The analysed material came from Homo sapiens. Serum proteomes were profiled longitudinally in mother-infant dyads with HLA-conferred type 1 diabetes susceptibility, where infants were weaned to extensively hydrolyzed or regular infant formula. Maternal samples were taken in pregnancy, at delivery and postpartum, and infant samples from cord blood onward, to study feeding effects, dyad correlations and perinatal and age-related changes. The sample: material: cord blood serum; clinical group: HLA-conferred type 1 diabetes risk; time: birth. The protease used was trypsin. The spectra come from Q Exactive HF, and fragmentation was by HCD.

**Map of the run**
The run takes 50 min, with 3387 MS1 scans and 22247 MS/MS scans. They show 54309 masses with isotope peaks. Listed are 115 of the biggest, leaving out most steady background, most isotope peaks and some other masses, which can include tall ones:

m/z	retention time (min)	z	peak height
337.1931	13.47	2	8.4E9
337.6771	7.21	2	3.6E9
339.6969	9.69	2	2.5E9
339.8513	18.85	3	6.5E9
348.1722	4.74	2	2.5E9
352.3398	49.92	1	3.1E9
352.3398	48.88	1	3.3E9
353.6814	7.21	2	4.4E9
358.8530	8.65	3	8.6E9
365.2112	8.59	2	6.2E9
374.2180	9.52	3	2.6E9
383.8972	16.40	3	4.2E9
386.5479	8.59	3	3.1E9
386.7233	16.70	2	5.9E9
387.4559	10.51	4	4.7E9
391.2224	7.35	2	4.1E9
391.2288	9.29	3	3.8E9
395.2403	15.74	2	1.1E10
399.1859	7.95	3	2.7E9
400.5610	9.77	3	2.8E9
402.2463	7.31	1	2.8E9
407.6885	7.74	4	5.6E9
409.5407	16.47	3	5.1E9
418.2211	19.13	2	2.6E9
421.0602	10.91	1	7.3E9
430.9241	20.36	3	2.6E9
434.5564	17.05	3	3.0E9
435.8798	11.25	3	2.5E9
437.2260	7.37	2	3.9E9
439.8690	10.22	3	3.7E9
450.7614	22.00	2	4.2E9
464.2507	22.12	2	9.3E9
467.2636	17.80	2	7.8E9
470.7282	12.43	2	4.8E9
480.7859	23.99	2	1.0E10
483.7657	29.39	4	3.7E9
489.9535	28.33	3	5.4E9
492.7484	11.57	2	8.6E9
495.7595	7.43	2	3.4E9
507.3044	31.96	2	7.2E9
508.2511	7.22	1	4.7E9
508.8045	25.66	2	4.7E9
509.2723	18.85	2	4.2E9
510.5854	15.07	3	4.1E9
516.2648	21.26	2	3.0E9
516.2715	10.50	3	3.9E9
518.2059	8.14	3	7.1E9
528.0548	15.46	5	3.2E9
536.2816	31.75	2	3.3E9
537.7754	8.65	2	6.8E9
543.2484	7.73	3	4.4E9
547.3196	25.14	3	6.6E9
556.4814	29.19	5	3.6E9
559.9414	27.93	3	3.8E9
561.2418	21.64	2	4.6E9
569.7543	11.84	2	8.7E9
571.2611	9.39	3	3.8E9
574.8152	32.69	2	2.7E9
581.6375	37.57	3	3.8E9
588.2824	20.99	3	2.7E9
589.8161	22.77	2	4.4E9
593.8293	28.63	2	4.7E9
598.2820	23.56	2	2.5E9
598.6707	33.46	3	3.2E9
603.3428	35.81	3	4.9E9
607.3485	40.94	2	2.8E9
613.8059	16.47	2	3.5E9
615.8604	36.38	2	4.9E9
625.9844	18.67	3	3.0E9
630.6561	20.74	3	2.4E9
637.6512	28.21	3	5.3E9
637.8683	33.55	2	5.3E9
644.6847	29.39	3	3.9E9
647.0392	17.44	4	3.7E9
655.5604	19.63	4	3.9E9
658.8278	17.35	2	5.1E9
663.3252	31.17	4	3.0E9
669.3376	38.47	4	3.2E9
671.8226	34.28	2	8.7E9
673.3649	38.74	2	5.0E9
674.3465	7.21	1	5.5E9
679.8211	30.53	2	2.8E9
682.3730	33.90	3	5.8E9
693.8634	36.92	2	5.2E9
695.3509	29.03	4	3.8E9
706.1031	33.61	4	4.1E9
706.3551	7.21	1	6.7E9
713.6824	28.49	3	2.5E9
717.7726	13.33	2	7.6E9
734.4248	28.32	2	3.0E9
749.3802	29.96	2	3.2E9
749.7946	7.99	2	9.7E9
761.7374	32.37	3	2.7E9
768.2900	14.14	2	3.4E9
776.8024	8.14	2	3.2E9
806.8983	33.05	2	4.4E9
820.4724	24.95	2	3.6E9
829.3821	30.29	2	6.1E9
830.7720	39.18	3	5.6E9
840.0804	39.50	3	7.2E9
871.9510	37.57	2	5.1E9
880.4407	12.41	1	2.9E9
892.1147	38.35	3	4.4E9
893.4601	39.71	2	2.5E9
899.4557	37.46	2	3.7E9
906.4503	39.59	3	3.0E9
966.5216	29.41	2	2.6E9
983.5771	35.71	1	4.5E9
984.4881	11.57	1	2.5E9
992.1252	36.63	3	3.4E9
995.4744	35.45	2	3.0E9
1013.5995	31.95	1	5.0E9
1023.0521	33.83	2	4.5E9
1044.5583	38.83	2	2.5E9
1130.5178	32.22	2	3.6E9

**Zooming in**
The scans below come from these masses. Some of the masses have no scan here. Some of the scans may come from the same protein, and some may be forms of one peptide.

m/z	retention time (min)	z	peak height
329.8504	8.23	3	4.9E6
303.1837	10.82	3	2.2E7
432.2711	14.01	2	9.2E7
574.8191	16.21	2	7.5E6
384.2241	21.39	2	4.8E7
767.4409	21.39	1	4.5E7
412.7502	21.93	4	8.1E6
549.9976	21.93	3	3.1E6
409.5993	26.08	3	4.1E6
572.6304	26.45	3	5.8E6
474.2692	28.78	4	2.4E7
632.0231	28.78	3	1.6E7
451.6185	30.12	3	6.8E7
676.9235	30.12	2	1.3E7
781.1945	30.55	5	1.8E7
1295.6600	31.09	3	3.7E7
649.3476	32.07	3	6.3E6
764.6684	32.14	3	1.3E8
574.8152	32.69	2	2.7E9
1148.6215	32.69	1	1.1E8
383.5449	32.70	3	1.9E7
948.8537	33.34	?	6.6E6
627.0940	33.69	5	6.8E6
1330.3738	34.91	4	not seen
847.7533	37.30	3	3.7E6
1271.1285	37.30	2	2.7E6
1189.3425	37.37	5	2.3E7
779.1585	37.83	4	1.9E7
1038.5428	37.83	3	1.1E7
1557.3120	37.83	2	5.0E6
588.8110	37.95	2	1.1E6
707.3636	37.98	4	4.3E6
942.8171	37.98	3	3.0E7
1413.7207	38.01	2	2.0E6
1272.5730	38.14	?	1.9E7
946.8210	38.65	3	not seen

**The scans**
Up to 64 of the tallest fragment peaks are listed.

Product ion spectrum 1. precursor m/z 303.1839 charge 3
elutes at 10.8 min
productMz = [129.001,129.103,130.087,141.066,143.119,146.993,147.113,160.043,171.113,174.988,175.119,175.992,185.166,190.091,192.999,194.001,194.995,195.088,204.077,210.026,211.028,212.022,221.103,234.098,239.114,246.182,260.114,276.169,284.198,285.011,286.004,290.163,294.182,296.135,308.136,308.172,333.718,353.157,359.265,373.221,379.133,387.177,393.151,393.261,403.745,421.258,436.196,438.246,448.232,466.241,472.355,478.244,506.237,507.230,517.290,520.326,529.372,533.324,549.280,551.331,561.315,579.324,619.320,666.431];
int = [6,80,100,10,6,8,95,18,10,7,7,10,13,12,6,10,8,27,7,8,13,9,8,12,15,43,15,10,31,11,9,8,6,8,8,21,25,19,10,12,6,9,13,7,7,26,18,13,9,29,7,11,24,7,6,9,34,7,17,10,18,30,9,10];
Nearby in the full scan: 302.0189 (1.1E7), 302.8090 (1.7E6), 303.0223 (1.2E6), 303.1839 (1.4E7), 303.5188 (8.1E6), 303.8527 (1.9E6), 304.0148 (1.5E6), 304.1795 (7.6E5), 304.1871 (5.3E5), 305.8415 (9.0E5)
Sequences that fit:
1) TGT[Dehydrated]HGLLVK: 60%
2) T[Dehydrated]GTHGLLVK: 30%
Same sequence; the site is what is uncertain.
Marked peaks (top candidate):
- 130.087: y1-NH3
- 147.113: y1
- 129.103: y1-H2O
- 246.182: y2
- 529.372: y5
- 284.198: internal-GLL
- 421.258: internal-HGLL
- 333.718: y6 2+
- 308.172: internal-HGL
- 436.196: b5
- 549.280: b6
- 190.091: b4 2+
- 141.066: b2-H2O
- 359.265: y3
- 666.431: y6
- 472.355: y4
- 403.745: y8 2+

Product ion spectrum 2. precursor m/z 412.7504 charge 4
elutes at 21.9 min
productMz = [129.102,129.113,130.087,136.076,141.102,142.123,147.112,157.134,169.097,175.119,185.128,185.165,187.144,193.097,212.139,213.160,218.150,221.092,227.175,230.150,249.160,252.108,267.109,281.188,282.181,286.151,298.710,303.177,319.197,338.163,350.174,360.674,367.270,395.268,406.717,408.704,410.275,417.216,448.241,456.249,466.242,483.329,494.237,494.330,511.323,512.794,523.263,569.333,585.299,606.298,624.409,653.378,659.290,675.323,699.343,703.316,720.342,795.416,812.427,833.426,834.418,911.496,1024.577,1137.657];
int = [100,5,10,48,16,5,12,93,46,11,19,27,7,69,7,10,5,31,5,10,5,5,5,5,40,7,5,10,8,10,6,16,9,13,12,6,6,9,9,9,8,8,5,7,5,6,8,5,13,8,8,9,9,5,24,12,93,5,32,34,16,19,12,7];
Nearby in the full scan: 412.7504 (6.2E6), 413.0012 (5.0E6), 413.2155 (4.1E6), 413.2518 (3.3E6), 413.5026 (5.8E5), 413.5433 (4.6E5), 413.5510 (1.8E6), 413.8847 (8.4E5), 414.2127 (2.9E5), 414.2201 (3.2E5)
Sequences that fit:
1) ITKPALLVLNHETAK: 99%
Marked peaks:
- 129.102: y1-H2O
- 282.181: internal-PAL
- 812.427: y7
- 699.343: y6
- 911.496: y8
- 585.299: y5
- 395.268: internal-PALL
- 147.112: y1
- 406.717: y7 2+
- 1024.577: y9
- 130.087: y1-NH3
- 456.249: y8 2+
- 653.378: y12 2+
- 448.241: y4
- 483.329: a5
- 624.409: b6
- 319.197: y3
- 187.144: a2
- 494.330: internal-PALLV
- 1137.657: y10
- 350.174: y6 2+
- 512.794: y9 2+
- 410.275: b8-NH3 2+
- 218.150: y2
- 511.323: b5
- 494.237: internal-LNHE
- 569.333: y10 2+

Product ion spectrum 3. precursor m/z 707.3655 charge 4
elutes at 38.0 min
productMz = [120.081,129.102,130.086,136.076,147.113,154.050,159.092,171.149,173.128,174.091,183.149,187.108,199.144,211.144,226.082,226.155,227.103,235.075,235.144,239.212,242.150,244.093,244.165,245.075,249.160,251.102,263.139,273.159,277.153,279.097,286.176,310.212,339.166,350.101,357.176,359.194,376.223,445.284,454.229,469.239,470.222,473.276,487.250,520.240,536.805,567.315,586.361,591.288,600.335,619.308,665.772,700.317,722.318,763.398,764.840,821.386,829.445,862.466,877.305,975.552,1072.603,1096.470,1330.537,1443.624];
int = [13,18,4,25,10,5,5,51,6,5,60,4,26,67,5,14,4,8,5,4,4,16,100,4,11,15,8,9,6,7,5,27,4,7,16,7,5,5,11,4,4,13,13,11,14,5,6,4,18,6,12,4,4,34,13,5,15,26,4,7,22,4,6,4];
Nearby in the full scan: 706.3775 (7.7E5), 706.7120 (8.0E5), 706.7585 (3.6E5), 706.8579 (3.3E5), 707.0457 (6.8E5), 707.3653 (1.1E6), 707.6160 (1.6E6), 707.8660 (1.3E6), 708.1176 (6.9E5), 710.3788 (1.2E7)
Sequences that fit:
1) VVSM[Oxidation]DENFHPLNELIPLVYIQDPK: 99%
Marked peaks:
- 244.165: y2
- 211.144: internal-PL
- 183.149: internal-PL-CO
- 171.149: a2
- 763.398: y6
- 310.212: internal-PLV
- 199.144: b2
- 862.466: y7
- 136.076: immonium Y
- 1072.603: y9
- 600.335: y5
- 129.102: y1-H2O
- 244.093: internal-EN
- 357.176: internal-LNE
- 536.805: y9 2+
- 226.155: y2-H2O
- 473.276: internal-PLVY
- 764.840: b13 2+
- 120.081: immonium F
- 487.250: y4
- 454.229: internal-PLNE
- 249.160: internal-YI-CO
- 520.240: internal-YIQD
- 147.113: y1
- 235.075: internal-SM[Oxidation]
- 263.139: internal-VY
- 359.194: y3
- 975.552: y8
- 350.101: internal-SM[Oxidation]D
- 586.361: internal-PLVYI
- 277.153: internal-YI
- 286.176: b3
- 567.315: internal-PLNEL
- 235.144: internal-VY-CO
- 376.223: internal-LVY
- 821.386: b14 2+
- 226.082: internal-EN-H2O
- 130.086: y1-NH3
- 700.317: b12 2+
- 242.150: internal-IQ
- 470.222: y4-NH3
- 339.166: internal-LNE-H2O
- 245.075: internal-DE
- 469.239: y4-H2O
- 187.108: internal-VS

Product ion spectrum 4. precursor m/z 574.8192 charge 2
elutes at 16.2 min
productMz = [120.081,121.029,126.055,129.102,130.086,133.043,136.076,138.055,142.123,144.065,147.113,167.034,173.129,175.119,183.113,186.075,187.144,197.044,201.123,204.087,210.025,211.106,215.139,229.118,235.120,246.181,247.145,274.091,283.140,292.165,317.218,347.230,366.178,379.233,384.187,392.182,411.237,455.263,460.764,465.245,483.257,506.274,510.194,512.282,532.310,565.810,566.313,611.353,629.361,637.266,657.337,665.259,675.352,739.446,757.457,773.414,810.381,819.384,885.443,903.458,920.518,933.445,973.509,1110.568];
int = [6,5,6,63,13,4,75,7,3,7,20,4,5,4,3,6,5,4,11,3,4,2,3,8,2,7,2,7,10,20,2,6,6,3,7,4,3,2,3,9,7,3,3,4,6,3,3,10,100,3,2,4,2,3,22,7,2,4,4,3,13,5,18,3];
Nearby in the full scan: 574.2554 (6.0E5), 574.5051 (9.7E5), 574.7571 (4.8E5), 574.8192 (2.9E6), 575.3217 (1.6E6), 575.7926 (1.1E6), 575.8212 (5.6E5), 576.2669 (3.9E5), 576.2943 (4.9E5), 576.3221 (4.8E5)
Sequences that fit:
1) [Formyl]-SIYKPGQTVK: 60%
2) S[Formyl]IYKPGQTVK: 30%
Same sequence; the site is what is uncertain.
Marked peaks (top candidate):
- 629.361: y6
- 136.076: immonium Y
- 129.102: y1-H2O
- 757.457: y7
- 147.113: y1
- 292.165: internal-YK
- 130.086: y1-NH3
- 920.518: y8
- 201.123: a2
- 611.353: y6-H2O
- 283.140: internal-PGQ
- 229.118: b2
- 384.187: internal-PGQT
- 246.181: y2
- 483.257: internal-PGQTV
- 347.230: y3
- 532.310: y5
- 885.443: b8-H2O
- 392.182: b3
- 739.446: y7-H2O
- 379.233: y7 2+
- 460.764: y8 2+
- 566.313: prec-H2O 2+ iso1
- 411.237: internal-KPGQ
- 903.458: b8
- 565.810: prec-H2O 2+
- 211.106: b2-H2O

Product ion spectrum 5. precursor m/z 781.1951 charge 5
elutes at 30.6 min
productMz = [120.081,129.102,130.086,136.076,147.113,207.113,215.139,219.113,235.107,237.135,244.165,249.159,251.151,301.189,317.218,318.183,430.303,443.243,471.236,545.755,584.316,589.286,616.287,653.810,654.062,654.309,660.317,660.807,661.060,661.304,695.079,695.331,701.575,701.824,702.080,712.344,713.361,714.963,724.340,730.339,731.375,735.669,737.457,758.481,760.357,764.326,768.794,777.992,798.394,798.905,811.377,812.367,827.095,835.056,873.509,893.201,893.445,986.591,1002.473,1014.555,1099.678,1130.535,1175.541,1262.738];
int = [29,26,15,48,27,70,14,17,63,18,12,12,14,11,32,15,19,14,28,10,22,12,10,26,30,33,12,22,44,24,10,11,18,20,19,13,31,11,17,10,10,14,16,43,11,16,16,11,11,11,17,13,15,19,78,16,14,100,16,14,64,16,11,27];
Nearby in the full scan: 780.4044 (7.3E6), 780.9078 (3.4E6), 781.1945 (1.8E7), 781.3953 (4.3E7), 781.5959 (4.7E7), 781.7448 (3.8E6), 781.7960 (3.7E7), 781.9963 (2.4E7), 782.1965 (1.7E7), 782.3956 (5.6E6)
Sequences that fit:
1) SFVHLEPM[Oxidation]SHELPC[Carbamidomethyl]GHTQTVQAHYILN[Deamidated]GGTLLGLK: 80%
2) SFVHLEP[Oxidation]MSHELPC[Carbamidomethyl]GHTQTVQAHYILN[Deamidated]GGTLLGLK: 10%
Same sequence; the site is what is uncertain.
Marked peaks (top candidate):
- 986.591: y10
- 873.509: y9
- 207.113: a2
- 1099.678: y11
- 235.107: b2
- 136.076: immonium Y
- 758.481: y8
- 317.218: y3
- 713.361: b6
- 120.081: immonium F
- 471.236: b4
- 1262.738: y12
- 147.113: y1
- 129.102: y1-H2O
- 584.316: b5
- 835.056: b22 3+
- 430.303: y4
- 237.135: internal-VH
- 811.377: b21 3+
- 130.086: y1-NH3
- 827.095: y23 3+
- 735.669: b19 3+
- 1014.555: y19 2+
- 443.243: a4
- 215.139: internal-TL
- 251.151: internal-HL
- 712.344: b12 2+

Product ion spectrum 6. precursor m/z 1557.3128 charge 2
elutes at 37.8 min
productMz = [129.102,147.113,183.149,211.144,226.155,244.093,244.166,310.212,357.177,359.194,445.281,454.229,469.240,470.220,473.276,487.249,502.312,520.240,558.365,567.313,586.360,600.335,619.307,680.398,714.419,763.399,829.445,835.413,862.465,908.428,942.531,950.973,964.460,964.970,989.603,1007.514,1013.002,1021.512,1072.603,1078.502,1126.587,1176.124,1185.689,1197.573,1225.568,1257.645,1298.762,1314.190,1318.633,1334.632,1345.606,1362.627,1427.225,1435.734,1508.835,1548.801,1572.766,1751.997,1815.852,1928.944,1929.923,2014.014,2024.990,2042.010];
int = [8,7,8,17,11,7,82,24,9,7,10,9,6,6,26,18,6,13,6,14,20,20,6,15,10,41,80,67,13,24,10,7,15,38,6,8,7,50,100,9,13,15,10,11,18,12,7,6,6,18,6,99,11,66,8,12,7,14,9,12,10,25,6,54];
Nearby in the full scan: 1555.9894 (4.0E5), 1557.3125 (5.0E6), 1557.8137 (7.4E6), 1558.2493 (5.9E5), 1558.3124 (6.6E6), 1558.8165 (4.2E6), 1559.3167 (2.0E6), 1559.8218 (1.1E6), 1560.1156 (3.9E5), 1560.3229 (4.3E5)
Against scan 3, this peptide measures about 287.18 Da heavier. Recurring here: scan 3's y1, y2, y3, y4, y5, y6, y7 and y9. Shifted by that mass, divided by the ion's charge: that scan's b13 2+ to 908.428 (b15 2+ here), b14 2+ to 964.970 (b16 2+ here).
Sequences that fit:
1) FRVVSMDENFHPLNELIPLVYIQDPK: 99%
Marked peaks:
- 1072.603: y9
- 1362.627: b11
- 244.166: y2
- 835.413: b7
- 1435.734: b24 2+
- 2042.010: b17
- 1021.512: b17 2+
- 763.399: y6
- 964.970: b16 2+
- 473.276: internal-PLVY
- 2014.014: a17
- 908.428: b15 2+
- 310.212: internal-PLV
- 600.335: y5
- 586.360: internal-PLVYI
- 487.249: y4
- 1334.632: a11
- 1225.568: b10
- 211.144: internal-PL
- 680.398: internal-PLNELI
- 1176.124: b20 2+
- 964.460: b8
- 1751.997: y15
- 567.313: internal-PLNEL
- 520.240: internal-YIQD
- 1126.587: b19 2+
- 862.465: y7
- 1548.801: prec-NH3 2+
- 1928.944: b16
- 1257.645: b21 2+
- 226.155: y2-H2O
- 1197.573: a10
- 1427.225: b24-NH3 2+
- 714.419: internal-PLVYIQ
- 1185.689: y10
- 1078.502: b9
- 454.229: internal-PLNE
- 357.177: internal-LNE
- 1815.852: b15
- 129.102: y1-H2O
- 183.149: internal-PL-CO
- 1572.766: b13
- 147.113: y1
- 1013.002: b17-NH3 2+
- 1298.762: y11
- 244.093: internal-EN
- 359.194: y3
- 2024.990: b17-NH3
- 1314.190: b22 2+
- 470.220: y4-NH3
- 469.240: y4-H2O
- 502.312: b4
- 1345.606: b11-NH3

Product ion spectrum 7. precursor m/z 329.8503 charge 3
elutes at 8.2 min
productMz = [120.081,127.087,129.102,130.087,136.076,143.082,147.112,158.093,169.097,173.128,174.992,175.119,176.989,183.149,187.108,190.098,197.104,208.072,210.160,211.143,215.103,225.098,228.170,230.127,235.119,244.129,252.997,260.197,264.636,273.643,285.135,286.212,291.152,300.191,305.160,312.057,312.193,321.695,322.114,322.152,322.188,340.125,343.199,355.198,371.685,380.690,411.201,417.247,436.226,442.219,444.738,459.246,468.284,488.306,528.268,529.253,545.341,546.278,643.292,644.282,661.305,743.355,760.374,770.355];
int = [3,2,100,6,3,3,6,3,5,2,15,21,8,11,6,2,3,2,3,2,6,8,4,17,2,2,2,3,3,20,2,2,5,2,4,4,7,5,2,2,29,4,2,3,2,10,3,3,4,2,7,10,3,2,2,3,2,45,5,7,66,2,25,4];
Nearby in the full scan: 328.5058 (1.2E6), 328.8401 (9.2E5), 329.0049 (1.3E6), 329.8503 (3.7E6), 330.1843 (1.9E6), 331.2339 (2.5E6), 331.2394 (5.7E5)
Sequences that fit:
1) VKVDSHFR: 99%
Marked peaks:
- 661.305: y5
- 546.278: y4
- 322.188: y2
- 760.374: y6
- 175.119: y1
- 273.643: y4 2+
- 230.127: y3 2+
- 459.246: y3
- 380.690: y6 2+
- 225.098: internal-SH
- 444.738: y7 2+
- 644.282: y5-NH3
- 187.108: internal-VD-CO
- 215.103: internal-VD
- 643.292: y5-H2O
- 305.160: y2-NH3
- 340.125: internal-DSH
- 228.170: b2
- 436.226: y7-NH3 2+
- 529.253: y4-NH3
- 210.160: b2-H2O
- 197.104: internal-SH-CO
- 158.093: y1-NH3
- 120.081: immonium F
- 264.636: y4-H2O 2+
- 343.199: internal-KVD
- 211.143: b2-NH3
- 322.152: y5-H2O 2+
- 371.685: y6-H2O 2+
- 528.268: y4-H2O
- 285.135: internal-HF
- 322.114: internal-DSH-H2O
- 442.219: y3-NH3

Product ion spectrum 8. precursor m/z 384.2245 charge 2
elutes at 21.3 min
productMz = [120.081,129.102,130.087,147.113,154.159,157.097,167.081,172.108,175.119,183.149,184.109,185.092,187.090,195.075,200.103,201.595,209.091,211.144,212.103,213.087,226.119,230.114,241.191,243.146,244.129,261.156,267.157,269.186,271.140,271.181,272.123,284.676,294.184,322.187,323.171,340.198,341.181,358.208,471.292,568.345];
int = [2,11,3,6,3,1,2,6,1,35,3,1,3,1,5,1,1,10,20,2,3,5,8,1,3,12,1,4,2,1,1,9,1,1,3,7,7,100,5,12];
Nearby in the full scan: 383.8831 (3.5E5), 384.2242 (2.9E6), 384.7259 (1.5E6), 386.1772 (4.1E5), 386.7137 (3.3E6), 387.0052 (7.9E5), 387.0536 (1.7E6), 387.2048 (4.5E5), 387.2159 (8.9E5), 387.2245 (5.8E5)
Sequences that fit:
1) [Carbamyl]-GVPIPNK: 90%
Marked peaks:
- 358.208: y3
- 183.149: internal-PI-CO
- 212.103: internal-PN
- 568.345: y5
- 261.156: y2
- 129.102: y1-H2O
- 211.144: internal-PI
- 284.676: y5 2+
- 341.181: y3-NH3
- 340.198: y3-H2O
- 172.108: a2
- 147.113: y1
- 200.103: b2
- 471.292: y4
- 244.129: y2-NH3
- 130.087: y1-NH3
- 184.109: internal-PN-CO
- 243.146: y2-H2O

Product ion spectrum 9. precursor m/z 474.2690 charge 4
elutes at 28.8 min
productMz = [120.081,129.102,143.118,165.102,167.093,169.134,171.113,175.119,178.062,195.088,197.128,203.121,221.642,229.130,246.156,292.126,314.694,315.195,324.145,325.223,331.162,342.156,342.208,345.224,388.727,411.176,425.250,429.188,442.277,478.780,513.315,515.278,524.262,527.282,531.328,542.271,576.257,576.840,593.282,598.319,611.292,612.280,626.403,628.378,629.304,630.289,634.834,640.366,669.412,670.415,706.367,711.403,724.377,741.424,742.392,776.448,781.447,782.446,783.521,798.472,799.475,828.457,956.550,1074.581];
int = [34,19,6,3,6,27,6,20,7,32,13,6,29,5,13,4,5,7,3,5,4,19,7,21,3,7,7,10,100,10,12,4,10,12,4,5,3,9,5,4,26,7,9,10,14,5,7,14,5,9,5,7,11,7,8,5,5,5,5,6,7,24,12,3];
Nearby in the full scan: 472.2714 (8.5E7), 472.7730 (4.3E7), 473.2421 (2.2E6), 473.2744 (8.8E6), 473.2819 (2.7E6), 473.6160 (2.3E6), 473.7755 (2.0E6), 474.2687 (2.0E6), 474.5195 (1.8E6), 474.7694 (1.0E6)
Sequences that fit:
1) GHFSISIPVKSDIAPVAR: 99%
Marked peaks:
- 442.277: y4
- 120.081: immonium F
- 195.088: b2
- 221.642: y4 2+
- 169.134: internal-PV-CO
- 611.292: b6-H2O
- 828.457: y8
- 345.224: y3
- 175.119: y1
- 342.156: b3
- 629.304: b6
- 640.366: internal-PVKSDI
- 197.128: internal-PV
- 246.156: y2
- 527.282: internal-PVKSD
- 956.550: y9
- 513.315: y5
- 724.377: b7-H2O
- 478.780: y9 2+
- 524.262: b5-H2O
- 429.188: b4
- 626.403: y6
- 576.840: y11 2+
- 742.392: b7
- 425.250: y4-NH3
- 634.834: b12 2+
- 411.176: b4-H2O
- 741.424: y7
- 171.113: internal-VA
- 143.118: internal-VA-CO
- 167.093: a2
- 229.130: y2-NH3
- 542.271: b5
- 325.223: internal-PVK
- 331.162: internal-KSD
- 324.145: b3-H2O

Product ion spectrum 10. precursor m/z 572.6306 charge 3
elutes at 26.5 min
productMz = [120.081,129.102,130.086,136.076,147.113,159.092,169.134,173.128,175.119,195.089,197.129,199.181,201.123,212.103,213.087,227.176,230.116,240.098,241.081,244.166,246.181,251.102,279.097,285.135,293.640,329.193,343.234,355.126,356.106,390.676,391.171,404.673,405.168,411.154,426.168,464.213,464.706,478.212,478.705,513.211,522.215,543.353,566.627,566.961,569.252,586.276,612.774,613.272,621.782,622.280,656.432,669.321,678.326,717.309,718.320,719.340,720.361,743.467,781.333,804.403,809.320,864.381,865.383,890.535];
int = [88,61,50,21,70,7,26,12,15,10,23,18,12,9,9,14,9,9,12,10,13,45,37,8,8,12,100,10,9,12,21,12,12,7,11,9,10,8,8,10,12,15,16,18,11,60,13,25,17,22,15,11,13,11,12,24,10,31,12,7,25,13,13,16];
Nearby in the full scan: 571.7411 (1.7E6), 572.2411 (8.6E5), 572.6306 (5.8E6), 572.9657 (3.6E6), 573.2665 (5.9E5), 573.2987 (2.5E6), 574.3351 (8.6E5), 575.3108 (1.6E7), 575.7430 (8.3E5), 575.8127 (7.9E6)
Sequences that fit:
1) QEDMKGHFSISIPVK: 99%
Marked peaks:
- 343.234: y3
- 120.081: immonium F
- 147.113: y1
- 129.102: y1-H2O
- 130.086: y1-NH3
- 743.467: y7
- 169.134: internal-PV-CO
- 809.320: b7-NH3
- 197.129: internal-PV
- 622.280: b11-NH3 2+
- 566.961: prec-NH3 3+
- 621.782: b11-H2O 2+
- 890.535: y8
- 566.627: prec-H2O 3+
- 543.353: y5
- 656.432: y6
- 246.181: y2
- 678.326: b12-H2O 2+
- 405.168: b7-NH3 2+
- 241.081: b2-NH3
- 522.215: b9-NH3 2+
- 404.673: b7-H2O 2+
- 201.123: internal-SI
- 173.128: internal-SI-CO
- 195.089: internal-GH
- 355.126: b3-H2O
- 240.098: b2-H2O
- 230.116: a2
- 356.106: b3-NH3
- 478.705: b8-NH3 2+
- 285.135: internal-HF
- 478.212: b8-H2O 2+
Further peaks fit a co-eluting peptide: DYFMPC[Carbamidomethyl]PGR/2 at m/z 571.74, with y1 175.119, b2 279.097, y3 329.193, b3 426.168, y5 586.276, y7 864.381

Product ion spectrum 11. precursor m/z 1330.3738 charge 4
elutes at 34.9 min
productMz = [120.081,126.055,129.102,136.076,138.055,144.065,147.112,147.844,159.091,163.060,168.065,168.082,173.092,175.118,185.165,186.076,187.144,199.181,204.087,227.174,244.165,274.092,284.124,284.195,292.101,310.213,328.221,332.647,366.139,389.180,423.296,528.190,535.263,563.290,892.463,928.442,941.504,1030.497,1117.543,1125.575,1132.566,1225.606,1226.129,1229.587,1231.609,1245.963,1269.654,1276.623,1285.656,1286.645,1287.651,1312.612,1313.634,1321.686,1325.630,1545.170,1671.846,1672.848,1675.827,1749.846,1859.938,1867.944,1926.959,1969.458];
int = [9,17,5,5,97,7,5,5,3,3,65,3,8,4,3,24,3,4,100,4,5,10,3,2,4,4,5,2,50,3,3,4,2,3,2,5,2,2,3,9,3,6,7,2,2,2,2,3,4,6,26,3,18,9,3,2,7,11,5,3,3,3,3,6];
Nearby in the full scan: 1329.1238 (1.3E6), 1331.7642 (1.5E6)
Sequences that fit:
1) IITILEEEMNVSVC[Carbamidomethyl]GLYTYGKPVPGHVTVSIC[Carbamidomethyl]R plus an N-glycan near 1582 Da; its composition is open, taking the precursor as the M+2 isotope peak: 90%
Marked peaks:
- 204.087: ox HexNAc
- 138.055: ox HexNAc fragment
- 168.065: ox HexNAc-2H2O
- 366.139: ox HexHexNAc
- 186.076: ox HexNAc-H2O
- 1321.686: y12
- 1125.575: y10
- 144.065: ox HexNAc fragment
- 1969.458: Y1 2+
- 1225.606: y22 2+
- 136.076: immonium Y
- 328.221: b3
- 310.213: b3-H2O
- 199.181: a2
- 528.190: ox Hex2HexNAc
- 1285.656: b11
- 175.118: y1
- 227.174: b2
- 423.296: b4-H2O
- 1867.944: Y0 2+
- 168.082: y2 2+
- 1132.566: y20 2+
- 563.290: y10 2+
- 941.504: b8
- 535.263: y4

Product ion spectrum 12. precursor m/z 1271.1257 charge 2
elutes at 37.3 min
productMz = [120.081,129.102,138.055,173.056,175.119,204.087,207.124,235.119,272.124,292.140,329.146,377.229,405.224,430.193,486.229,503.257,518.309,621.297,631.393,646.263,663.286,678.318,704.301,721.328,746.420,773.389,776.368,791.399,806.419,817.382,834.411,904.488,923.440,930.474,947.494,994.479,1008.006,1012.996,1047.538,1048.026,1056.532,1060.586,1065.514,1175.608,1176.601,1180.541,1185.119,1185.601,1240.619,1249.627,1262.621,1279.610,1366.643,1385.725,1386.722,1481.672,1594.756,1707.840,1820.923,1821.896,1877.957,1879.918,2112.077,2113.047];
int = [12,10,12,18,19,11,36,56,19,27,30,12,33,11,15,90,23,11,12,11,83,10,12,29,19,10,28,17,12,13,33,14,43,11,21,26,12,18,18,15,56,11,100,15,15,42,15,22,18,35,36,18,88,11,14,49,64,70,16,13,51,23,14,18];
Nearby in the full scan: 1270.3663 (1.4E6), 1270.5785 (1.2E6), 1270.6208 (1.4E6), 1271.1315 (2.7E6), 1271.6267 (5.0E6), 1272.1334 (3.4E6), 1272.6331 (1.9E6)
Sequences that fit:
1) [Carbamyl]-EVGTPHGIILDSVDAAFIC[Carbamidomethyl]PGSSR: 90%
Marked peaks:
- 1065.514: y10
- 503.257: y5
- 1366.643: y13
- 663.286: y6
- 1707.840: y16
- 1594.756: y15
- 1056.532: y20 2+
- 235.119: internal-PH
- 1877.957: y18
- 1481.672: y14
- 923.440: y8
- 1180.541: y11
- 207.124: internal-PH-CO
- 834.411: b8
- 405.224: internal-PHGI
- 329.146: b3
- 721.328: b7
- 776.368: y7
- 292.140: internal-PHG
- 994.479: y9
- 518.309: internal-PHGII
- 947.494: b9
- 272.124: b2
- 175.119: y1
- 1279.610: y12
- 173.056: b1
- 1820.923: y17
- 486.229: y5-NH3
- 1176.601: b11 iso1
- 1048.026: y20-NH3 2+
- 1175.608: b11
- 806.419: a8
- 1008.006: y19 2+
- 631.393: internal-PHGIIL
- 120.081: immonium F
- 1060.586: b10
- 930.474: y18-H2O 2+
- 430.193: b4
- 646.263: y6-NH3

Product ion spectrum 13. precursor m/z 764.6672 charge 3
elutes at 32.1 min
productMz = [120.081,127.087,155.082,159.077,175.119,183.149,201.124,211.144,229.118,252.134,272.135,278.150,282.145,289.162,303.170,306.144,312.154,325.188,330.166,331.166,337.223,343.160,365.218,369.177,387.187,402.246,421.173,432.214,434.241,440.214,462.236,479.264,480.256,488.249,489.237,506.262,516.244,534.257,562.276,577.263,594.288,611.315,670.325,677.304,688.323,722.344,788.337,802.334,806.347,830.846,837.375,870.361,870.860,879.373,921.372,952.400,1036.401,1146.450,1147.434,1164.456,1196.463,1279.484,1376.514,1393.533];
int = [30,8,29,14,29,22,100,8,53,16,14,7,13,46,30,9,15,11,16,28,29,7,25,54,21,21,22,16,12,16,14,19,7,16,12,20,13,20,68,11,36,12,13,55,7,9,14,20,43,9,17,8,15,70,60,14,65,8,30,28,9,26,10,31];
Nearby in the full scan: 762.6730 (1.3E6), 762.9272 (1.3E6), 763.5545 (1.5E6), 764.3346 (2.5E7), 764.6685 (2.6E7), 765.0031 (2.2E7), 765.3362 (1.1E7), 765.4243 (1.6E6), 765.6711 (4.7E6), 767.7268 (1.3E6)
Sequences that fit:
1) DLTGFPGPLNDQDN[Deamidated]EDC[Carbamidomethyl]INR selected as M+1: 90%
Marked peaks:
- 201.124: a2
- 879.373: y15 2+
- 562.276: y4
- 1036.401: y8
- 921.372: y7
- 677.304: y5
- 369.177: b4-H2O
- 229.118: b2
- 289.162: y2
- 806.347: y6
- 594.288: internal-PGPLND
- 1393.533: y11
- 120.081: immonium F
- 1147.434: y9-NH3
- 155.082: internal-PG
- 175.119: y1
- 1164.456: y9
- 1279.484: y10
- 365.218: internal-PGPL
- 183.149: internal-PL-CO
- 402.246: y3
- 387.187: b4
- 506.262: a5
- 802.334: y13 2+
- 534.257: b5
- 479.264: internal-PGPLN
- 252.134: internal-PGP
- 440.214: internal-PLND
- 330.166: b3
- 870.860: y15-NH3 2+
- 312.154: b3-H2O
- 159.077: internal-TG
- 788.337: y6-H2O
- 272.135: y2-NH3
- 516.244: b5-H2O
- 670.325: b7-H2O
- 325.188: internal-PLN
- 1376.514: y11-NH3
- 306.144: internal-TGF
- 830.846: y14 2+
- 211.144: internal-PL
- 1146.450: y9-H2O
- 870.361: y15-H2O 2+
- 127.087: internal-PG-CO
- 343.160: internal-LND
- 688.323: b7

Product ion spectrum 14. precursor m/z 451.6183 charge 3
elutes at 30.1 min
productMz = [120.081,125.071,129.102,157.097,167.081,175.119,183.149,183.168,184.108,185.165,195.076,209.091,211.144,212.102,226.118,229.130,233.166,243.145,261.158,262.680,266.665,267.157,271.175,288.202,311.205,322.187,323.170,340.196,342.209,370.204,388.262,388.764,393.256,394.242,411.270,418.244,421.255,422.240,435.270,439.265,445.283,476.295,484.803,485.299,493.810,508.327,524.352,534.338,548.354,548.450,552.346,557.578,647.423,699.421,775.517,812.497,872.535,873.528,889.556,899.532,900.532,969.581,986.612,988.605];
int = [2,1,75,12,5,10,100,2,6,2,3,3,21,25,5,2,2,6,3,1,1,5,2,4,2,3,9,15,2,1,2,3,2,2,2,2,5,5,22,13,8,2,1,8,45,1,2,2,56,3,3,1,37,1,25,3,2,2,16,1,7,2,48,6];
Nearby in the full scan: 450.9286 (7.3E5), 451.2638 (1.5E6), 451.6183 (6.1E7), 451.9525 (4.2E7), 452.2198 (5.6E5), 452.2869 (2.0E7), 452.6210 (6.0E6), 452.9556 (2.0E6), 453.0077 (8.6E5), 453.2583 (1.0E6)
Sequences that fit:
1) GVPIPNKVIFIR: 99%
Marked peaks:
- 183.149: internal-PI-CO
- 129.102: a2
- 548.354: y4
- 986.612: y8
- 493.810: y8 2+
- 647.423: y5
- 775.517: y6
- 212.102: internal-PN
- 435.270: y3
- 211.144: internal-PI
- 889.556: y7
- 340.196: internal-PNK
- 439.265: internal-PNKV
- 157.097: b2
- 175.119: y1
- 485.299: y8-NH3 2+
- 445.283: y7 2+
- 243.145: internal-NK
- 184.108: internal-PN-CO
- 422.240: internal-PIPN
- 288.202: y2
- 552.346: internal-PNKVI
- 261.158: internal-IF
- 388.262: y6 2+
- 969.581: y8-NH3
- 872.535: y7-NH3
- 271.175: y2-NH3
- 418.244: y3-NH3
- 120.081: immonium F
- 394.242: b8-H2O 2+
- 233.166: internal-IF-CO
- 699.421: internal-PNKVIF

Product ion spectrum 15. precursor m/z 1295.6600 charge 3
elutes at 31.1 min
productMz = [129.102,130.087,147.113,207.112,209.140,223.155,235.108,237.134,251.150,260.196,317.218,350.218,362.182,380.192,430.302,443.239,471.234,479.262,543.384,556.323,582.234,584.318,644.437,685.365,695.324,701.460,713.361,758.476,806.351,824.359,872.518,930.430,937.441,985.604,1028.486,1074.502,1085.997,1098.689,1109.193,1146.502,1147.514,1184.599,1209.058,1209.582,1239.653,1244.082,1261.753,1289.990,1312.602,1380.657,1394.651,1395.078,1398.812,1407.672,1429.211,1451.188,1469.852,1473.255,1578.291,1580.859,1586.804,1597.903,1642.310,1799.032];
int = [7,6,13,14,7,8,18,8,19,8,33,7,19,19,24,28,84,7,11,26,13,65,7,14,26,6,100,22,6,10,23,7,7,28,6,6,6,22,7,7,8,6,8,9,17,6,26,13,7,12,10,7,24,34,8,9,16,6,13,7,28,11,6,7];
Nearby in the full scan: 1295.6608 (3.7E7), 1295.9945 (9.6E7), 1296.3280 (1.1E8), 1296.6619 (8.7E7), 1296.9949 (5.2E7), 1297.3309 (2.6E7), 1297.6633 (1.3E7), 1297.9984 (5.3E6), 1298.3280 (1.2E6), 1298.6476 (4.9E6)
Sequences that fit:
1) SFVHLEPMSHELPC[Carbamidomethyl]GHTQTVQAHYILNGGTLLGLK: 99%
Marked peaks:
- 713.361: b6
- 471.234: b4
- 584.318: b5
- 1407.672: b12
- 317.218: y3
- 985.604: y10
- 443.239: a4
- 1586.804: y29 2+
- 556.323: a5
- 1261.753: y12
- 430.302: y4
- 1398.812: y13
- 872.518: y9
- 1098.689: y11
- 758.476: y8
- 251.150: internal-HL
- 362.182: internal-HLE-H2O
- 380.192: internal-HLE
- 235.108: b2
- 1239.653: y23 2+
- 1469.852: y14
- 685.365: a6
- 207.112: a2
- 147.113: y1
- 1578.291: y29-NH3 2+
- 582.234: internal-PMSHE
- 1289.990: prec-NH3 3+
- 1597.903: y15
- 543.384: y5
- 237.134: internal-VH
- 260.196: y2
- 223.155: internal-HL-CO
- 479.262: internal-VHLE
- 350.218: internal-VHL
- 209.140: internal-VH-CO
- 1312.602: b23 2+
- 129.102: y1-H2O
- 644.437: y6
- 1028.486: b9
- 1085.997: b19-H2O 2+
- 1642.310: y30-H2O 2+
- 1244.082: b22 2+
- 1184.599: y32 3+
- 130.087: y1-NH3
- 701.460: y7

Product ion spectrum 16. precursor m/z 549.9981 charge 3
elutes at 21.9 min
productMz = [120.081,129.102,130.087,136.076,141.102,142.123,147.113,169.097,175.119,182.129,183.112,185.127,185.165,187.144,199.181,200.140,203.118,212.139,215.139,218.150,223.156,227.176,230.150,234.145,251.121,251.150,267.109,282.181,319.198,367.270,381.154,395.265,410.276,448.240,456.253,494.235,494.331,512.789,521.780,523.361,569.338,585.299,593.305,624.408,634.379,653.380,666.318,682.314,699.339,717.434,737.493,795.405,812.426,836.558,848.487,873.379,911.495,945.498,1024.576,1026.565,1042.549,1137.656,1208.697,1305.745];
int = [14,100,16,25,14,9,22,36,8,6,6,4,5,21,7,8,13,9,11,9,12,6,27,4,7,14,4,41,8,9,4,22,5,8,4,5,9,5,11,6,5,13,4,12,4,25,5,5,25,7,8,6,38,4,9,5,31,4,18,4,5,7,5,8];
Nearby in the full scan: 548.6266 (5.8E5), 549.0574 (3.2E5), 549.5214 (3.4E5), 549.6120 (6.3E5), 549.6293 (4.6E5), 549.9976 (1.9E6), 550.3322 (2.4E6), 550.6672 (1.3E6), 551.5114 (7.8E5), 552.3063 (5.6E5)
Same neutral mass as scan 2, in a different charge state and at about the same time. Recurring here: scan 2's y7, y8, y8 2+, y9, y9 2+, y10, y10 2+ and y12 2+.
Sequences that fit:
1) ITKPALLVLNHETAK: 99%
Marked peaks:
- 129.102: y1-H2O
- 282.181: internal-PAL
- 812.426: y7
- 169.097: internal-PA
- 911.495: y8
- 230.150: internal-TK
- 699.339: y6
- 653.380: y12 2+
- 147.113: y1
- 395.265: internal-PALL
- 187.144: a2
- 1024.576: y9
- 130.087: y1-NH3
- 141.102: internal-PA-CO
- 585.299: y5
- 624.408: b6
- 215.139: b2
- 212.139: internal-TK-H2O
- 494.331: internal-PALLV
- 218.150: y2
- 737.493: b7
- 319.198: y3
- 448.240: y4
- 1305.745: y12
- 200.140: y2-H2O
- 1137.656: y10
- 199.181: internal-LL-CO
- 717.434: y13 2+
- 227.176: internal-LL
- 795.405: y7-NH3
- 1208.697: y11
- 569.338: y10 2+
- 410.276: b8-NH3 2+
- 682.314: y6-NH3
- 512.789: y9 2+
- 494.235: internal-LNHE
- 381.154: internal-NHE
- 456.253: y8 2+
- 267.109: internal-HE
- 185.127: internal-AL
- 836.558: b8

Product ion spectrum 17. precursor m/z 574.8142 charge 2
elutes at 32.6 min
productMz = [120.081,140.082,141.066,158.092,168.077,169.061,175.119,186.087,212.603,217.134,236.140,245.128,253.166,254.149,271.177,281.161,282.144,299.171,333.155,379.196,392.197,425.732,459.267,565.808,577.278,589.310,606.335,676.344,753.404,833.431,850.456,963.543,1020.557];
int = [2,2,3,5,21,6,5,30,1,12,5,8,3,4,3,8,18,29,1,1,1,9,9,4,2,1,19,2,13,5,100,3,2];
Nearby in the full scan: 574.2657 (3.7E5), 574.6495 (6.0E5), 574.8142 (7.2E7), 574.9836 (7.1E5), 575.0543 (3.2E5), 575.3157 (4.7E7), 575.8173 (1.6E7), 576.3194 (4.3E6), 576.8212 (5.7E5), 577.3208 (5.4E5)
Sequences that fit:
1) QGIPFFGQVR: 99%
Marked peaks:
- 850.456: y7
- 186.087: b2
- 299.171: b3
- 168.077: b2-H2O
- 606.335: y5
- 282.144: b3-NH3
- 753.404: y6
- 217.134: internal-PF-CO
- 459.267: y4
- 425.732: y7 2+
- 281.161: b3-H2O
- 245.128: internal-PF
- 169.061: b2-NH3
- 175.119: y1
- 833.431: y7-NH3
- 158.092: a2
- 565.808: prec-H2O 2+
- 963.543: y8
- 271.177: a3
- 676.344: internal-PFFGQV
- 577.278: internal-PFFGQ
- 120.081: immonium F
- 1020.557: y9
- 589.310: y5-NH3
- 333.155: internal-FGQ
- 392.197: internal-PFF
- 379.196: b4-NH3

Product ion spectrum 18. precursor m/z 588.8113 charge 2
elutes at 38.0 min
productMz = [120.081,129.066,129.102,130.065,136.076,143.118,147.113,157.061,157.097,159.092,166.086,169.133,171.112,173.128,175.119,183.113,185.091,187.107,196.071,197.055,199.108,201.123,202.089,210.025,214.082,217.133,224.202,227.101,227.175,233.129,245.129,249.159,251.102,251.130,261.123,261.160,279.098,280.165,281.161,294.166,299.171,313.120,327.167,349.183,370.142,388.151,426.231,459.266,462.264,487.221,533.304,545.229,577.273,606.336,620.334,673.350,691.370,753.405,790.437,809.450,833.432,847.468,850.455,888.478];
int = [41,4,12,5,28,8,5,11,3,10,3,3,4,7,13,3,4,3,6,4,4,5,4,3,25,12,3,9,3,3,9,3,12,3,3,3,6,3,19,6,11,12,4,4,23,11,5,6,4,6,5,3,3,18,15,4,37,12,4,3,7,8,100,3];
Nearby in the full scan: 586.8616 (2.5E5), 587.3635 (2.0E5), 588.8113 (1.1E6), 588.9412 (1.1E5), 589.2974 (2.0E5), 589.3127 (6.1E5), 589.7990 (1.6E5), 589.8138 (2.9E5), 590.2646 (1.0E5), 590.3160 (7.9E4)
Relative to scan 17, this peptide measures about 27.99 Da heavier. Shared peaks include that scan's y1, y4, y5, y6 and y7. Shifted by that mass: that scan's b2 to 214.082, b3 to 327.167.
Sequences that fit:
1) [Formyl]-QGIPFFGQVR: 85%
Marked peaks:
- 850.455: y7
- 120.081: immonium F
- 214.082: b2
- 606.336: y5
- 175.119: y1
- 753.405: y6
- 217.133: internal-PF-CO
- 299.171: a3
- 157.061: b1
- 245.129: internal-PF
- 143.118: internal-GI-CO
- 833.432: y7-NH3
- 459.266: y4
- 196.071: b2-H2O
- 327.167: b3
- 171.112: internal-GI
- 129.066: a1
- 197.055: b2-NH3
- 577.273: internal-PFFGQ

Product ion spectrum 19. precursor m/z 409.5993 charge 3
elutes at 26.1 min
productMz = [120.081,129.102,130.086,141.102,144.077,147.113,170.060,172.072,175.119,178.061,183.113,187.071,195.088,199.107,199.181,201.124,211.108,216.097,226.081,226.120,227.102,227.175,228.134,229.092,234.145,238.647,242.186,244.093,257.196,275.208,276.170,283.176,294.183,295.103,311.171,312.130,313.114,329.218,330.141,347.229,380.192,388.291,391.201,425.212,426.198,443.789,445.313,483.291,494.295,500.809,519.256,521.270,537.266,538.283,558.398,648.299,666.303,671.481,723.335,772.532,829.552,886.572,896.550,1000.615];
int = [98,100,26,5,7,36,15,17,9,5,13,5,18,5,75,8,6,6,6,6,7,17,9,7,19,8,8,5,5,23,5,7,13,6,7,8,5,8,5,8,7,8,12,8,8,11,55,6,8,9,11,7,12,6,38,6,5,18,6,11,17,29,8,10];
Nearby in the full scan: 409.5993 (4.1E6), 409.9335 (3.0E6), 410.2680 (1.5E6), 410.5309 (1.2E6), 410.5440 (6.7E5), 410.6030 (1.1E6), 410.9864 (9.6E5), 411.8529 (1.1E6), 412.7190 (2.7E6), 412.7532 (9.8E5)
Sequences that fit:
1) ILNGGTLLGLKK: 99%
Marked peaks:
- 129.102: y1-H2O
- 199.181: a2
- 445.313: y4
- 558.398: y5
- 147.113: y1
- 886.572: y9
- 130.086: y1-NH3
- 275.208: y2
- 671.481: y6
- 829.552: y8
- 227.175: b2
- 772.532: y7
- 443.789: y9 2+
- 1000.615: y10
- 500.809: y10 2+
- 388.291: y3
- 229.092: internal-NGG
- 216.097: internal-GGT
- 257.196: y2-H2O
- 330.141: internal-NGGT

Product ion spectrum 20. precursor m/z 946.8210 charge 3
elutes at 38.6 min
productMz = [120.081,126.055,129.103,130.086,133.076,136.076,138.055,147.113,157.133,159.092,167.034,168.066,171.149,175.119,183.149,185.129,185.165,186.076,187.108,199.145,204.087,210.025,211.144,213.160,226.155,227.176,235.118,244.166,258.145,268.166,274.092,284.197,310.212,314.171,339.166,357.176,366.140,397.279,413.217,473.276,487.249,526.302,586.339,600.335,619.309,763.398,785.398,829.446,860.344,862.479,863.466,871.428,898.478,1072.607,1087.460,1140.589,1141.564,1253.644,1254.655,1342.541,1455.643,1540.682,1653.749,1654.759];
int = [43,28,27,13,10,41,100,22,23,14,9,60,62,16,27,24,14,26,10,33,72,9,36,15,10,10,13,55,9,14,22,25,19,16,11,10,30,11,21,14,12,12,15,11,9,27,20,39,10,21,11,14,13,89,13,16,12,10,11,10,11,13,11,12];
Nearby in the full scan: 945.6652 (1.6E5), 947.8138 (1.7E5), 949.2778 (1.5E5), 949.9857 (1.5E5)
Compared with scan 3, the neutral mass is about 12.01 Da heavier. Recurring here: scan 3's b2, y1, y2, y4, y5, y6, y7 and y9.
Sequences that fit:
1) VVS[Formyl]MDENFHPLNELIPLVYIQDPK: 65%
2) [Formyl]-VVSMDENFHPLNELIPLVYIQDPK: 15%
Same sequence; the site is what is uncertain.
Marked peaks (top candidate):
- 1072.607: y9
- 171.149: a2
- 244.166: y2
- 120.081: immonium F
- 136.076: immonium Y
- 199.145: b2
- 763.398: y6
- 129.103: y1-H2O
- 147.113: y1
- 862.479: y7
- 310.212: internal-PLV
- 314.171: b3
- 473.276: internal-PLVY
- 1540.682: b13
- 130.086: y1-NH3
- 1087.460: b9
- 487.249: y4
- 1654.759: b14 iso1
- 600.335: y5
- 339.166: internal-LNE-H2O
- 1653.749: b14
- 357.176: internal-LNE
- 226.155: y2-H2O

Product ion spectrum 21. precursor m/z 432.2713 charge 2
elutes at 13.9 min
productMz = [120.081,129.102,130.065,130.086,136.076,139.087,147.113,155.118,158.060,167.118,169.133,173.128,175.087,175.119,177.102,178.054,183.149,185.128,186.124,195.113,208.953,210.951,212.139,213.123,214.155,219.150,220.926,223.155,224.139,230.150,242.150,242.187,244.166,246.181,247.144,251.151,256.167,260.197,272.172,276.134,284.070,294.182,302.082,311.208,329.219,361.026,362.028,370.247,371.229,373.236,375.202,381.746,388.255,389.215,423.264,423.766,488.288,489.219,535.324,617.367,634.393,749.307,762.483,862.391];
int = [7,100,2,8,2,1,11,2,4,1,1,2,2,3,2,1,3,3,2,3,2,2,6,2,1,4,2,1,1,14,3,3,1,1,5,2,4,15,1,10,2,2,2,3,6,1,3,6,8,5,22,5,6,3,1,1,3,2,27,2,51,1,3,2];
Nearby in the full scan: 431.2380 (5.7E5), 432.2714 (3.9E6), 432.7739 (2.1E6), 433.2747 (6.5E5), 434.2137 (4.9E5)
Sequences that fit:
1) TKVFQLK: 95%
Marked peaks:
- 129.102: y1-H2O
- 634.393: y5
- 535.324: y4
- 375.202: internal-VFQ
- 260.197: y2
- 230.150: b2
- 147.113: y1
- 276.134: internal-FQ
- 130.086: y1-NH3
- 371.229: y3-NH3
- 120.081: immonium F
- 388.255: y3
- 329.219: b3
- 370.247: y3-H2O
- 212.139: b2-H2O
- 381.746: y6 2+
- 247.144: internal-VF
- 373.236: y6-NH3 2+
- 219.150: internal-VF-CO
- 311.208: b3-H2O
- 488.288: internal-VFQL
- 242.150: internal-QL
- 242.187: y2-H2O
- 762.483: y6
- 213.123: b2-NH3
- 617.367: y5-NH3
- 214.155: internal-QL-CO
- 423.264: prec-H2O 2+

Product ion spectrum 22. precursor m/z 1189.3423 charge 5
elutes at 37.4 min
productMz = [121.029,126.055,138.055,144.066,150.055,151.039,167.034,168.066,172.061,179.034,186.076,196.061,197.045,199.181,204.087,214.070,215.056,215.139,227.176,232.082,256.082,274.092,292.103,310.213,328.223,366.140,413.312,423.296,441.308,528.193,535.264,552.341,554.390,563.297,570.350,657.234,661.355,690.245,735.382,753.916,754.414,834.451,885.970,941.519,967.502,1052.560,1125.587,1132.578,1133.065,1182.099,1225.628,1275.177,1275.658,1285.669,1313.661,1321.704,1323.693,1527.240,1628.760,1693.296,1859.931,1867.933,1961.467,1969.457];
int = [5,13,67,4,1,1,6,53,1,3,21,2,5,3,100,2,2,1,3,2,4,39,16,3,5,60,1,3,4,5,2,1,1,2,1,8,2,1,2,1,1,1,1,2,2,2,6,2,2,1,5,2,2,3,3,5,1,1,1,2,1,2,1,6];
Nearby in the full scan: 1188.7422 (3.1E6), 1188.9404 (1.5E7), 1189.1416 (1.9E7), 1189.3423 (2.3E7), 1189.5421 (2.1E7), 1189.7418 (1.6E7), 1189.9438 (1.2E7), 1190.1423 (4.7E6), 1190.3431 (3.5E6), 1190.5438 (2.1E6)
Sequences that fit: no peptide assigned

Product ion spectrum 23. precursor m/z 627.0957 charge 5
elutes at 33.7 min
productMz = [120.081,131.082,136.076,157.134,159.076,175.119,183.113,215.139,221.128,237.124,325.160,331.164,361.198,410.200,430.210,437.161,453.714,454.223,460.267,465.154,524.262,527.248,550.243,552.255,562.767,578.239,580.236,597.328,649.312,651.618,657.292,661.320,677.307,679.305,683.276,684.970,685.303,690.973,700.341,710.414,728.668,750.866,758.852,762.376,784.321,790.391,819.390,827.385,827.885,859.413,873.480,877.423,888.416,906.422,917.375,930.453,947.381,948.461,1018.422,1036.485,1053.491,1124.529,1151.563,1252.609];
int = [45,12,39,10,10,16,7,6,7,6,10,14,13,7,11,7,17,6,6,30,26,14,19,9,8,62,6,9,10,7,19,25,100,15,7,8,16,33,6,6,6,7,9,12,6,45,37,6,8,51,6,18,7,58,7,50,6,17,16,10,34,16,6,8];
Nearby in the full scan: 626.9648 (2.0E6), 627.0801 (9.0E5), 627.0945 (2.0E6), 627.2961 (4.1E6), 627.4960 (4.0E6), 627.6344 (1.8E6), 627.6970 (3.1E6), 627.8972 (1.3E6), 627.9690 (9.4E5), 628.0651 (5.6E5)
Sequences that fit:
1) C[Pyro-carbamidomethyl]SPHLVLSALTSDNHGATYAFSGTHYWR: 70%
Marked peaks:
- 677.307: b6
- 578.239: b5
- 906.422: y7
- 859.413: b8-H2O
- 930.453: b9-H2O
- 120.081: immonium F
- 790.391: b7
- 136.076: immonium Y
- 819.390: y6
- 1053.491: y8
- 690.973: y18 3+
- 465.154: b4
- 524.262: y3
- 661.320: y4
- 657.292: y17 3+
- 550.243: a5
- 877.423: b8
- 948.461: b9
- 453.714: y7 2+
- 1124.529: y9
- 175.119: y1
- 527.248: y8 2+
- 331.164: y4 2+
- 361.198: y2
- 131.082: internal-SA-CO
- 430.210: b8-H2O 2+
- 159.076: internal-SA
- 649.312: a6
- 758.852: y13 2+
- 562.767: y9 2+
- 827.885: b16-H2O 2+
- 410.200: y6 2+
- 888.416: y7-H2O
- 437.161: a4
- 827.385: y14 2+
- 728.668: y19 3+
- 215.139: internal-LT

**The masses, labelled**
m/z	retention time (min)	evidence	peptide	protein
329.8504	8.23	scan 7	VKVDSHFR	A2M (or a close relative)
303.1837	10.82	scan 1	TGT[Dehydrated]HGLLVK (site uncertain)	A2M
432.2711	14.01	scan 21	TKVFQLK	A2M
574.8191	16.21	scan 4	[Formyl]-SIYKPGQTVK (site uncertain)	A2M
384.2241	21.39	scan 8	[Carbamyl]-GVPIPNK	A2M (or a close relative)
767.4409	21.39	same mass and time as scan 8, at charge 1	[Carbamyl]-GVPIPNK	A2M (or a close relative)
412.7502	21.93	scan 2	ITKPALLVLNHETAK	CETP
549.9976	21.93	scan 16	ITKPALLVLNHETAK	CETP
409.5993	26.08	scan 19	ILNGGTLLGLKK	A2M
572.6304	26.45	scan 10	QEDMKGHFSISIPVK	A2M
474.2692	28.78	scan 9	GHFSISIPVKSDIAPVAR	A2M
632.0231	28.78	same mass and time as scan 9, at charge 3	GHFSISIPVKSDIAPVAR	A2M
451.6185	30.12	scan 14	GVPIPNKVIFIR	A2M
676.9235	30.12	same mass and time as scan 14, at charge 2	GVPIPNKVIFIR	A2M
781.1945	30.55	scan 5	SFVHLEPM[Oxidation]SHELPC[Carbamidomethyl]GHTQTVQAHYILN[Deamidated]GGTLLGLK (site uncertain)	A2M
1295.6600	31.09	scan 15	SFVHLEPMSHELPC[Carbamidomethyl]GHTQTVQAHYILNGGTLLGLK	A2M
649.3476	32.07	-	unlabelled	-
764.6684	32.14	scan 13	DLTGFPGPLNDQDN[Deamidated]EDC[Carbamidomethyl]INR selected as M+1	A2M
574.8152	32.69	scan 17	QGIPFFGQVR	A2M
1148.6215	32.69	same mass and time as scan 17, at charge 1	QGIPFFGQVR	A2M
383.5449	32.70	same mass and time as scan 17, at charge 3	QGIPFFGQVR	A2M
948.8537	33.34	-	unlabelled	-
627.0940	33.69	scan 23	C[Pyro-carbamidomethyl]SPHLVLSALTSDNHGATYAFSGTHYWR (uncertain)	HPX, if the peptide is right
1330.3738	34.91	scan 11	IITILEEEMNVSVC[Carbamidomethyl]GLYTYGKPVPGHVTVSIC[Carbamidomethyl]R carrying about 1582 Da of N-glycan of unsettled composition, taking the precursor as the M+2 isotope peak	A2M
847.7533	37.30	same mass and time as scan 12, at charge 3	[Carbamyl]-EVGTPHGIILDSVDAAFIC[Carbamidomethyl]PGSSR	HPX
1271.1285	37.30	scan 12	[Carbamyl]-EVGTPHGIILDSVDAAFIC[Carbamidomethyl]PGSSR	HPX
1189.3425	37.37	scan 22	unlabelled	-
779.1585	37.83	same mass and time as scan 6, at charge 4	FRVVSMDENFHPLNELIPLVYIQDPK	A2M
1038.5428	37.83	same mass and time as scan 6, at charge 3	FRVVSMDENFHPLNELIPLVYIQDPK	A2M
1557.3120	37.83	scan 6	FRVVSMDENFHPLNELIPLVYIQDPK	A2M
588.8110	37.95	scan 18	[Formyl]-QGIPFFGQVR	A2M
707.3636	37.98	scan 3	VVSM[Oxidation]DENFHPLNELIPLVYIQDPK	A2M
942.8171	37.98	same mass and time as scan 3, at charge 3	VVSM[Oxidation]DENFHPLNELIPLVYIQDPK	A2M
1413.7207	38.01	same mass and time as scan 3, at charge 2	VVSM[Oxidation]DENFHPLNELIPLVYIQDPK	A2M
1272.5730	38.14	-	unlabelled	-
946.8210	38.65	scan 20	VVS[Formyl]MDENFHPLNELIPLVYIQDPK (uncertain)	A2M, if the peptide is right

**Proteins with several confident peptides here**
- Scans 1, 3, 4, 5, 6, 7, 8, 9, 10, 11, 13, 14, 15, 17, 18, 19 and 21: 15 peptides of Alpha-2-macroglobulin (A2M, P01023). These scans cover residues 136-171, 238-270, 306-312, 353-370, 376-387, 457-492, 508-539 and 626-645 of its 1474 residues. 2 of the peptides could also come from a close relative. Scan 20 may belong here too.